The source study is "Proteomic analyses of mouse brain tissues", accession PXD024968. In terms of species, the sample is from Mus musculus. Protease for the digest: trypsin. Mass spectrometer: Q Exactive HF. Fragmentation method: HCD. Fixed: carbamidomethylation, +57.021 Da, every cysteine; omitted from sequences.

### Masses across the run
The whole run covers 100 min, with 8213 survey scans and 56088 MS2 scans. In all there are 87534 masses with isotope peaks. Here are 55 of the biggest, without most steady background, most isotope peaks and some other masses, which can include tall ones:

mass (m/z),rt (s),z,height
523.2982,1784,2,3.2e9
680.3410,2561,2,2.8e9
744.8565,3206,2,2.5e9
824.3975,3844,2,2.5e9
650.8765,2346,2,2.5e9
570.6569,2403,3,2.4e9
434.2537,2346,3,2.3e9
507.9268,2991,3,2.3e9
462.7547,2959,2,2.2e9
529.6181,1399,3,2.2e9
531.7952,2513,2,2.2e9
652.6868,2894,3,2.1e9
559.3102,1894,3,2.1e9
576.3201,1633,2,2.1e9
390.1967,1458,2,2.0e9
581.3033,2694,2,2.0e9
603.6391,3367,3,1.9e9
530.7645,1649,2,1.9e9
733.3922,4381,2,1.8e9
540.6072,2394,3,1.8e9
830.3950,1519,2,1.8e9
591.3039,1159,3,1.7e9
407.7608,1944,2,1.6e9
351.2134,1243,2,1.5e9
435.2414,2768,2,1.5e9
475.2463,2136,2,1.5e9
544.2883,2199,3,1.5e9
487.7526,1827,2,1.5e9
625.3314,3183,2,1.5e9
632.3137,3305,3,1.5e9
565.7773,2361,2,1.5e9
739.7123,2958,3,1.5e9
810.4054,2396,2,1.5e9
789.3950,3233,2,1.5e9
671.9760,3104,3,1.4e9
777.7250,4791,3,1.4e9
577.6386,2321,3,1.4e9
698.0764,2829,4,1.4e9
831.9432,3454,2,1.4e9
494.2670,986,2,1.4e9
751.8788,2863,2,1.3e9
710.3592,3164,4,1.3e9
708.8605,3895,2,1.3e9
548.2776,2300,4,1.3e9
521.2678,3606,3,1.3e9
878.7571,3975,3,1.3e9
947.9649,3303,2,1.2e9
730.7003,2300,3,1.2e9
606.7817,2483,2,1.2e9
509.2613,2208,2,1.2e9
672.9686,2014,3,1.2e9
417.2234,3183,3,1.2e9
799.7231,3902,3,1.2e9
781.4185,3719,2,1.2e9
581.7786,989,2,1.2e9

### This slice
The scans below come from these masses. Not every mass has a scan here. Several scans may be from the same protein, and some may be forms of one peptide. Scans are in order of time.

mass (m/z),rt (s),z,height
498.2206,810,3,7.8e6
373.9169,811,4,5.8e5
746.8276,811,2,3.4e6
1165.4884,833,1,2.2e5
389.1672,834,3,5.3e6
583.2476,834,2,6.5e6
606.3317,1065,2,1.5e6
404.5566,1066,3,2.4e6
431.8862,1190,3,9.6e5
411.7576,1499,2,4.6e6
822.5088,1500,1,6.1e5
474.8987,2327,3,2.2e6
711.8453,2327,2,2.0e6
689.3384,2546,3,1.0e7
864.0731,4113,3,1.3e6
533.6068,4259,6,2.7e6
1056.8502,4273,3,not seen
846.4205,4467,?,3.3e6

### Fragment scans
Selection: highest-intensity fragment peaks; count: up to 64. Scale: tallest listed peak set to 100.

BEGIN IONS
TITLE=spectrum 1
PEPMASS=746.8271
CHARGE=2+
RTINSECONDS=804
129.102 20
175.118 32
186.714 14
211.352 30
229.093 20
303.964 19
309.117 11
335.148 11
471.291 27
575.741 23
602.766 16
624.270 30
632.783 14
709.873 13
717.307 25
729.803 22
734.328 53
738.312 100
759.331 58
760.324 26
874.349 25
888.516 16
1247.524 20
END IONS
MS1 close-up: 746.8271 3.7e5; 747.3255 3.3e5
Annotated peaks: 175.12 [y1+]; 229.09 [b2+]; 309.12 [b3-NH3+]; 335.15 [y2+]; 575.74 [y8-NH3++]; 624.27 [y9-NH3++]; 632.78 [y9++]; 717.31 [b6-NH3+]; 734.33 [b6+]; 738.31 [precursor-NH3++]; 874.35 [y6+]; 1247.52 [y9-NH3+]
Suggested sequence: NNPHRDFYNCR (99%)
Source protein: AMP deaminase 1 (Ampd1, Q3V1D3)

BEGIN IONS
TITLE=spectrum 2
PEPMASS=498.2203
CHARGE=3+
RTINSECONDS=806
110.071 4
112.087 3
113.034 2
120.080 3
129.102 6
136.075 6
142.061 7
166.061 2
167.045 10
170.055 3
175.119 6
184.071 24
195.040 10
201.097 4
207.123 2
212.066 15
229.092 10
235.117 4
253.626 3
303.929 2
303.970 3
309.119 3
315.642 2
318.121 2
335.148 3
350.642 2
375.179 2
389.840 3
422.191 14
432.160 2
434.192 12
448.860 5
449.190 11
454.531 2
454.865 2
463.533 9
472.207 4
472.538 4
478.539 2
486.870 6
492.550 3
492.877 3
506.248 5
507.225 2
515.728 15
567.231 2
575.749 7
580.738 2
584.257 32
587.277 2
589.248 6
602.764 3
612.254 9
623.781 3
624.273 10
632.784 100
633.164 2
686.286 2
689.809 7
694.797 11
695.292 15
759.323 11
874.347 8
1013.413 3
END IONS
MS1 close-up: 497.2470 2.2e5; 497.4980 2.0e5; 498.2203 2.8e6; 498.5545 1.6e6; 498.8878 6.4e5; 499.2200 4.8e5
Same neutral mass as scan 1, at another charge and at about the same time. Recurring here: scan 1's b2+, y1+, y2+, y6+ and y9++.
Annotated peaks: 110.07 [H immonium]; 112.09 [R-NH3 immonium]; 120.08 [F immonium]; 136.08 [Y immonium]; 175.12 [y1+]; 201.10 [a2+]; 207.12 [int. PH-CO]; 212.07 [b2-NH3+]; 229.09 [b2+]; 235.12 [int. PH]; 309.12 [b3-NH3+]; 318.12 [y2-NH3+]; 335.15 [y2+]; 389.84 [y8+++]; 422.19 [y9+++]; 432.16 [y3-NH3+]; 449.19 [y3+]; 492.55 [precursor-NH3+++]; 506.25 [int. PHRD]; 515.73 [y7++]; 575.75 [y8-NH3++]; 584.26 [y8++]; 612.25 [y4+]; 623.78 [y9-H2O++]; 624.27 [y9-NH3++]; 632.78 [y9++]; 689.81 [y10++]; 759.32 [y5+]; 874.35 [y6+]; 1013.41 [y7-NH3+]
Suggested sequence: NNPHRDFYNCR (99%)
Source protein: AMP deaminase 1 (Ampd1, Q3V1D3)

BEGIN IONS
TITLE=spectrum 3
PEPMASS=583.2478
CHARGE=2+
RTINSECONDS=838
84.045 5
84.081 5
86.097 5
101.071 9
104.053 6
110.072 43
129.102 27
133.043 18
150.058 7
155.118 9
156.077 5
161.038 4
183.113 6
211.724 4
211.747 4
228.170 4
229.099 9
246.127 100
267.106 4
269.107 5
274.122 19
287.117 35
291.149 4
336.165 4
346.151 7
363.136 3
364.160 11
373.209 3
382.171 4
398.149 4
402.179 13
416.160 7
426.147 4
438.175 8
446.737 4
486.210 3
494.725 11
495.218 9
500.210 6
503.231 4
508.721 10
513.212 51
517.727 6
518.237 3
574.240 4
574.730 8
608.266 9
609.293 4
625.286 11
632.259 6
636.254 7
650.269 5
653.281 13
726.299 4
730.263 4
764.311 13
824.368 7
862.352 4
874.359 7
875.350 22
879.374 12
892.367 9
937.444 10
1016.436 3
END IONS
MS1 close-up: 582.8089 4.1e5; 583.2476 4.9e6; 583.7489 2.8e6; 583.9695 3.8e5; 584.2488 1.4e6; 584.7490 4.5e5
Annotated peaks: 84.05 [E-H2O immonium]; 86.10 [L/I immonium]; 101.07 [Q immonium]; 104.05 [M immonium]; 110.07 [H immonium]; 133.04 [a1+]; 150.06 [y1+]; 246.13 [a2+]; 267.11 [int. EH]; 269.11 [y2-H2O+]; 274.12 [b2+]; 287.12 [y2+]; 346.15 [int. HPE-H2O]; 364.16 [int. HPE]; 398.15 [y3-H2O+]; 402.18 [b3+]; 416.16 [y3+]; 438.18 [y7-NH3++]; 500.21 [b8-NH3++]; 503.23 [y8++]; 508.72 [b8++]; 513.21 [y4+]; 574.24 [precursor-H2O++]; 574.73 [precursor-NH3++]; 625.29 [a5+]; 632.26 [y5-H2O+]; 636.25 [b5-NH3+]; 650.27 [y5+]; 653.28 [b5+]; 764.31 [y6+]; 862.35 [b7-NH3+]; 874.36 [y7-H2O+]; 875.35 [y7-NH3+]; 879.37 [b7+]; 892.37 [y7+]; 1016.44 [b8+]
Suggested sequence: CLQNHPEHM (99%)
Source protein: Glycerol-3-phosphate dehydrogenase [NAD(+)], cytoplasmic (Gpd1, P13707)

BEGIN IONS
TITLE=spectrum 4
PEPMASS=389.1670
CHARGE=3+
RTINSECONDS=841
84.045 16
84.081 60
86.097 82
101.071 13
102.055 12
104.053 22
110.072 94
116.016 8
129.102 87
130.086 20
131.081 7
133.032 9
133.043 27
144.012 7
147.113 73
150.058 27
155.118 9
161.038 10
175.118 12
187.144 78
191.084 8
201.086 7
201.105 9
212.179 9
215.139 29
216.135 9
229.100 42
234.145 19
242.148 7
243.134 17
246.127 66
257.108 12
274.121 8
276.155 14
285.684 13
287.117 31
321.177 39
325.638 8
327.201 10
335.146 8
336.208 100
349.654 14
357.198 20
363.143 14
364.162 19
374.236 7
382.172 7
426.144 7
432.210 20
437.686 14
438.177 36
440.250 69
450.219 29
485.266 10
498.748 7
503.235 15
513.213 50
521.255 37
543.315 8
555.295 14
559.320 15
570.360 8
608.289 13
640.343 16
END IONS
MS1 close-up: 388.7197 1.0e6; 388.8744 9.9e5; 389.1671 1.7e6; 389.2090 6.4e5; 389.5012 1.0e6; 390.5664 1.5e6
The same neutral mass as scan 3, at another charge and at about the same time. Recurring here: scan 3's b2+, y1+, y2+, y4+ and y8++.
Annotated peaks: 84.05 [E-H2O immonium]; 86.10 [L/I immonium]; 101.07 [Q immonium]; 102.06 [E immonium]; 104.05 [M immonium]; 110.07 [H immonium]; 133.04 [a1+]; 150.06 [y1+]; 246.13 [a2+]; 257.11 [y4++]; 274.12 [b2+]; 287.12 [y2+]; 325.64 [y5++]; 364.16 [int. HPE]; 437.69 [y7-H2O++]; 438.18 [y7-NH3++]; 503.24 [y8++]; 513.21 [y4+]
Suggested sequence: CLQNHPEHM (99%)
Source protein: Glycerol-3-phosphate dehydrogenase [NAD(+)], cytoplasmic (Gpd1, P13707)
Likely interfering peptide: VKIDTSAESSK, charge 3, m/z 388.87; its peaks: 147.11 [y1+]; 234.15 [y2+]; 321.18 [y3+]; 450.22 [y4+]; 521.26 [y5+]; 608.29 [y6+]

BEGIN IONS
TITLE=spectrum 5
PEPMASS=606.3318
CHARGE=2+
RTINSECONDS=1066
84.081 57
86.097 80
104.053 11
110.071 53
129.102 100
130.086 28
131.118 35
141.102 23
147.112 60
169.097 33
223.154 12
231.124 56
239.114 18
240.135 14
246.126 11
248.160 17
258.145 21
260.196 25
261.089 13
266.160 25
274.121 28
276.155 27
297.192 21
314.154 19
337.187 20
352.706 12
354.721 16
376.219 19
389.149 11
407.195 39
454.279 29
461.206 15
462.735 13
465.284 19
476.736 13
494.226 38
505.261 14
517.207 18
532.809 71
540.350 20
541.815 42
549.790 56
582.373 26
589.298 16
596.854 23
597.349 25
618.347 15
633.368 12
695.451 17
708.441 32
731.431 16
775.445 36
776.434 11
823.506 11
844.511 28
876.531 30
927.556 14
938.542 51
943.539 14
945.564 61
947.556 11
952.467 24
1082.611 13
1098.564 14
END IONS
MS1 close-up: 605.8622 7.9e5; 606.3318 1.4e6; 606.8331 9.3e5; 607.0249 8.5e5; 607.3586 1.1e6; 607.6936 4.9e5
Annotated peaks: 84.08 [K-NH3 immonium]; 86.10 [L/I immonium]; 110.07 [H immonium]; 129.10 [y1-H2O+]; 130.09 [y1-NH3+]; 147.11 [y1+]; 246.13 [a2+]; 260.20 [y2+]; 274.12 [b2+]; 389.15 [b3+]; 454.28 [y4+]; 476.74 [b8++]; 517.21 [b4+]; 549.79 [y9++]; 582.37 [y5+]; 695.45 [y6+]; 823.51 [y7+]; 938.54 [y8+]; 952.47 [b8+]; 1098.56 [y9+]
Suggested sequence: ICDQLKGHLK (99%)
Source protein: Glycerol-3-phosphate dehydrogenase [NAD(+)], cytoplasmic (Gpd1, P13707)
Likely interfering peptide: KHTLIIEGATK, charge 2, m/z 605.86; its peaks: 248.16 [y2+]; 266.16 [b2+]; 376.22 [y4+]; 505.26 [y5+]; 618.35 [y6+]; 731.43 [y7+]; 844.51 [y8+]; 945.56 [y9+]

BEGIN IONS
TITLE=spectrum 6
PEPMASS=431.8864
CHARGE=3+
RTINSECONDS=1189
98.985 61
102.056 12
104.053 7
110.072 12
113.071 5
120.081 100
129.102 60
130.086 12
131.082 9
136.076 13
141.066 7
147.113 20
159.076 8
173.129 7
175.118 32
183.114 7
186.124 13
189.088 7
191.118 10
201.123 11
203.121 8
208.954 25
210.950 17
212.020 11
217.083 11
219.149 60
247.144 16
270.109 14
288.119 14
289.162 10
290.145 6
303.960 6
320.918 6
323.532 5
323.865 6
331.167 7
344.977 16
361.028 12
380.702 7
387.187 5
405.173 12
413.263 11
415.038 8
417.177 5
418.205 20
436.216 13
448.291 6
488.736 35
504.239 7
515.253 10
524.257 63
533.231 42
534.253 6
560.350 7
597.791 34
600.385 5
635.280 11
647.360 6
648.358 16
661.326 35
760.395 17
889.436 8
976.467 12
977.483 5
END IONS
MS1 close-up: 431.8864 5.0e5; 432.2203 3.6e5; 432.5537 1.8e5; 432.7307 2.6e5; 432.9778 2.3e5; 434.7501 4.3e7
Annotated peaks: 102.06 [E immonium]; 120.08 [F immonium]; 131.08 [int. AS-CO]; 141.07 [int. AS-H2O]; 159.08 [int. AS]; 175.12 [y1+]; 189.09 [int. SE-CO]; 217.08 [int. SE]; 219.15 [a2+]; 247.14 [b2+]; 270.11 [int. ASE-H2O]; 288.12 [int. ASE]; 289.16 [y3+]; 331.17 [y6++]; 380.70 [y7++]; 387.19 [int. ASEV]; 418.21 [y4+]; 436.22 [y8-H2O++]; 488.74 [y9++]; 515.25 [y10-H2O++]; 524.26 [y10++]; 533.23 [y5+]; 534.25 [b5+]; 597.79 [y11++]; 661.33 [y6+]; 760.40 [y7+]; 889.44 [y8+]; 976.47 [y9+]
Suggested sequence: VFASEVKDEGGR (99%)
Source protein: AMP deaminase 1 (Ampd1, Q3V1D3)

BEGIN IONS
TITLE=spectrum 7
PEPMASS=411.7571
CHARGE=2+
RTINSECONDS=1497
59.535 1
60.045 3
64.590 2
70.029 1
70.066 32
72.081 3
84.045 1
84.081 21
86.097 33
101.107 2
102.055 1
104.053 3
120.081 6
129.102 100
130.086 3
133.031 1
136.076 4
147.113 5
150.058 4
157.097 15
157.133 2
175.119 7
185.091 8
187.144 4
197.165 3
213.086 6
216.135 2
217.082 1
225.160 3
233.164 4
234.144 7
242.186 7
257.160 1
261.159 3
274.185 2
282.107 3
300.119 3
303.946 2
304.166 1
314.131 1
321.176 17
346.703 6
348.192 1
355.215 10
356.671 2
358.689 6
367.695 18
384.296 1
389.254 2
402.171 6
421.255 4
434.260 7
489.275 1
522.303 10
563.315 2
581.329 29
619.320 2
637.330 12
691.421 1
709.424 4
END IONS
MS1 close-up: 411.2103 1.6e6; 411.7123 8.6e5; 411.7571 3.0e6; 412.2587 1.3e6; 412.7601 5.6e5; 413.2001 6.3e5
Annotated peaks: 60.05 [S immonium]; 84.08 [K-NH3 immonium]; 86.10 [L/I immonium]; 101.11 [K immonium]; 120.08 [F immonium]; 129.10 [y1-H2O+]; 130.09 [y1-NH3+]; 147.11 [y1+]; 216.14 [y2-H2O+]; 225.16 [b2-NH3+]; 234.14 [y2+]; 242.19 [b2+]; 321.18 [y3+]; 346.70 [y6-NH3++]; 348.19 [int. FLS]; 355.22 [y6++]; 389.25 [b3+]; 434.26 [y4+]; 563.32 [y5-H2O+]; 581.33 [y5+]; 709.42 [y6+]
Suggested sequence: LKFLSSK (99%)
Source protein: AMP deaminase 1 (Ampd1, Q3V1D3)
Likely interfering peptide: SPDTFVR, charge 2, m/z 411.21; its peaks: 175.12 [y1+]; 185.09 [b2+]; 274.19 [y2+]; 300.12 [b3+]; 421.26 [y3+]; 522.30 [y4+]; 637.33 [y5+]

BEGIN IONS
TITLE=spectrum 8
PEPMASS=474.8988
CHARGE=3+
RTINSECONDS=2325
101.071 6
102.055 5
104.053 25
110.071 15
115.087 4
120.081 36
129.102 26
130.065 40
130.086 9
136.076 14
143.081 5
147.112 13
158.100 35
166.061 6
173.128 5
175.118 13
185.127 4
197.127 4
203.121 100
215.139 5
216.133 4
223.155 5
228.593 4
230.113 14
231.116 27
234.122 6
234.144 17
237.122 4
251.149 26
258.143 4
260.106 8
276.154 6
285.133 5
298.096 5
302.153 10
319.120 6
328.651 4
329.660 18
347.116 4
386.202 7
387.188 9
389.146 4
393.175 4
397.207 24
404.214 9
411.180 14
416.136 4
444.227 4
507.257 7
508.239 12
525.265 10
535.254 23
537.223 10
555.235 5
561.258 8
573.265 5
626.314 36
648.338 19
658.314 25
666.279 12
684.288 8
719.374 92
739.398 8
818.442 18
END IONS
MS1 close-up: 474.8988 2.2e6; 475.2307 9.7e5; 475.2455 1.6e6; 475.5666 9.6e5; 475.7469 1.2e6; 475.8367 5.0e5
Annotated peaks: 101.07 [Q immonium]; 110.07 [H immonium]; 129.10 [y1-H2O+]; 130.09 [y1-NH3+]; 136.08 [Y immonium]; 147.11 [y1+]; 216.13 [y2-H2O+]; 223.16 [a2+]; 234.14 [y2+]; 251.15 [b2+]; 393.18 [int. TQY]; 397.21 [y3+]; 411.18 [b3+]; 507.26 [y4-H2O+]; 508.24 [y4-NH3+]; 525.27 [y4+]; 626.31 [y5+]; 666.28 [b5-H2O+]; 684.29 [b5+]; 739.40 [y6+]
Suggested sequence: LHCWSLTQYSK (99%)
Source protein: Glycogenin-1 (Gyg1, Q9R062)
Likely interfering peptide: MVALMQEK, charge 2, m/z 475.24; its peaks: 231.12 [b2+]; 276.15 [y2+]; 302.15 [b3+]; 404.21 [y3+]; 535.25 [y4+]; 648.34 [y5+]; 719.37 [y6+]; 818.44 [y7+]

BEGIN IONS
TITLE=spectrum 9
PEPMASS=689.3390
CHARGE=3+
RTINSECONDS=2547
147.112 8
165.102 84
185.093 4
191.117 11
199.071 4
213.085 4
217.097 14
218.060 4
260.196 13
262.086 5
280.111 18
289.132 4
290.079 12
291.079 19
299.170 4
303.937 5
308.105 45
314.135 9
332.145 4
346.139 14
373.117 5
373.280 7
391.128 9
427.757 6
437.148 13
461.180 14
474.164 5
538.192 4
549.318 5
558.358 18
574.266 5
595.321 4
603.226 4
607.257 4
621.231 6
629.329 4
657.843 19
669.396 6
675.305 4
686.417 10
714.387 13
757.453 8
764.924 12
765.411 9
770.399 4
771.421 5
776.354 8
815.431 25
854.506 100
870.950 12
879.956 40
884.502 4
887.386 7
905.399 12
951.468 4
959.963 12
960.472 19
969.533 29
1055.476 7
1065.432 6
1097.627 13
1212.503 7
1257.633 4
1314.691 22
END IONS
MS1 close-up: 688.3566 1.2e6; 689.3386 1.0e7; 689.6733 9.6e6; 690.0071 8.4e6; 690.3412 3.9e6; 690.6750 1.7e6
Annotated peaks: 147.11 [y1+]; 185.09 [int. DP-CO]; 213.09 [int. DP]; 218.06 [int. GC]; 260.20 [y2+]; 262.09 [int. CE-CO]; 280.11 [a2+]; 289.13 [int. CK]; 290.08 [int. CE]; 299.17 [int. GQL]; 308.11 [b2+]; 314.14 [int. ETT-H2O]; 332.15 [int. ETT]; 373.12 [int. CET-H2O]; 373.28 [y3+]; 391.13 [int. CET]; 427.76 [y8++]; 437.15 [b3+]; 461.18 [int. GCKD]; 538.19 [b4+]; 549.32 [y10++]; 558.36 [y5+]; 595.32 [int. PAQGQL]; 621.23 [b5-H2O+]; 629.33 [y11++]; 657.84 [y12++]; 669.40 [y6-NH3+]; 686.42 [y6+]; 714.39 [y13++]; 757.45 [y7+]; 815.43 [y15++]; 854.51 [y8+]; 870.95 [y16-H2O++]; 879.96 [y16++]; 959.96 [y17++]; 960.47 [y17++ iso1]; 969.53 [y9+]; 1097.63 [y10+]; 1212.50 [b10+]; 1314.69 [y12+]
Suggested sequence: FCETTIGCKDPAQGQLLK (99%)
Source protein: Glycerol-3-phosphate dehydrogenase [NAD(+)], cytoplasmic (Gpd1, P13707)

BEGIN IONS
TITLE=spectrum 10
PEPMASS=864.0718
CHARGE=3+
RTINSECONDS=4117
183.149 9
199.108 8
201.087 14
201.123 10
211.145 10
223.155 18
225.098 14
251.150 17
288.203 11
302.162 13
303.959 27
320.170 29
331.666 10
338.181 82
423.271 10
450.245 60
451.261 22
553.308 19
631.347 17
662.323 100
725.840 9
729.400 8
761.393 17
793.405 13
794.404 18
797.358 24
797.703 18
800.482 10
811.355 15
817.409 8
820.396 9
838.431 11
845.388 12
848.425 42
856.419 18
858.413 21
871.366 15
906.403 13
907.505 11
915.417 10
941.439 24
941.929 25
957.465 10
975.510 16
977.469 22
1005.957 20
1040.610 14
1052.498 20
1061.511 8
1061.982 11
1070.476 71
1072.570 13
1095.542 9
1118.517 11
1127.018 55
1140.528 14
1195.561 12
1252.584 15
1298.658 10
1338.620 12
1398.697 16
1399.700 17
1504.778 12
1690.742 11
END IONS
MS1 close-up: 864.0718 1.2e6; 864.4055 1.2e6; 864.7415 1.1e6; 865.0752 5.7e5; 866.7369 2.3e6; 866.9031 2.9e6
Annotated peaks: none
Suggested sequence: unknown

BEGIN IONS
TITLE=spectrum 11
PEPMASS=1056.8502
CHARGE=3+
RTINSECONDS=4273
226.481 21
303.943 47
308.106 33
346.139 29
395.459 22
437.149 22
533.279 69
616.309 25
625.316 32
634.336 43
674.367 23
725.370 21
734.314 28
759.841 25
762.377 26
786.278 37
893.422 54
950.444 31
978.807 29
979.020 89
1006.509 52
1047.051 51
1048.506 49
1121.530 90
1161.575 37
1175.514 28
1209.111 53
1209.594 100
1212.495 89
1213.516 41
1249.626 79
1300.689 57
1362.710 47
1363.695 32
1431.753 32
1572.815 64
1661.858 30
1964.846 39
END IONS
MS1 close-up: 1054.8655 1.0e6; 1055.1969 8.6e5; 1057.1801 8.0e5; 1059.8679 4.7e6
Relative to scan 9, the neutral mass is about 1102.53 Da heavier. Shared peaks include scan 9's b2+, b3+ and b10+. Moved by the same mass, divided by the ion's charge: scan 9's y1+ to 1249.63 (y10+ here), y2+ to 1362.71 (y11+ here), y8++ to 979.02 (y17++ here), y12++ to 1209.11 (y21++ here).
Annotated peaks: 308.11 [b2+]; 437.15 [b3+]; 533.28 [y4+]; 616.31 [y5-H2O+]; 625.32 [y10++]; 634.34 [y5+]; 734.31 [b6-H2O+]; 762.38 [y6+]; 893.42 [y7+]; 979.02 [y17++]; 1006.51 [y8+]; 1121.53 [y9+]; 1209.11 [y21++]; 1212.50 [b10+]; 1249.63 [y10+]; 1362.71 [y11+]
Suggested sequence: FCETTIGCKDPAQGQLLKDLMQTPNFR (90%)
Source protein: Glycerol-3-phosphate dehydrogenase [NAD(+)], cytoplasmic (Gpd1, P13707)

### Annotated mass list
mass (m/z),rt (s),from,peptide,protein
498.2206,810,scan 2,NNPHRDFYNCR,Ampd1
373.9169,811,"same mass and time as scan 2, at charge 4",NNPHRDFYNCR,Ampd1
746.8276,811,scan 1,NNPHRDFYNCR,Ampd1
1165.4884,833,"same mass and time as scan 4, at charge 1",CLQNHPEHM,Gpd1
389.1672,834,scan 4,CLQNHPEHM,Gpd1
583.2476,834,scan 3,CLQNHPEHM,Gpd1
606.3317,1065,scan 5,ICDQLKGHLK,Gpd1
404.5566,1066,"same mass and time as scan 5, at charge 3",ICDQLKGHLK,Gpd1
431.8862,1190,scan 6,VFASEVKDEGGR,Ampd1
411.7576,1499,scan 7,LKFLSSK,Ampd1
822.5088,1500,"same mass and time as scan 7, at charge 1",LKFLSSK,Ampd1
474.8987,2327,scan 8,LHCWSLTQYSK,Gyg1
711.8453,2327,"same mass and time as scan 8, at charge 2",LHCWSLTQYSK,Gyg1
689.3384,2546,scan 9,FCETTIGCKDPAQGQLLK,Gpd1
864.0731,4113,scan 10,not assigned,-
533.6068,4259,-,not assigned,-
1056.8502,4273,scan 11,FCETTIGCKDPAQGQLLKDLMQTPNFR,Gpd1
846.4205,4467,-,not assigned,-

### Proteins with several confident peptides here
- Scans 1, 2, 6 and 7: 3 peptides of AMP deaminase 1 (Ampd1, Q3V1D3). These scans cover residues 24-35, 262-268 and 286-296 of its 745 residues.
- Scans 3, 4, 5, 9 and 11: 4 peptides of Glycerol-3-phosphate dehydrogenase [NAD(+)], cytoplasmic (Gpd1, P13707). These scans cover residues 101-110, 161-187 and 341-349 of its 349 residues.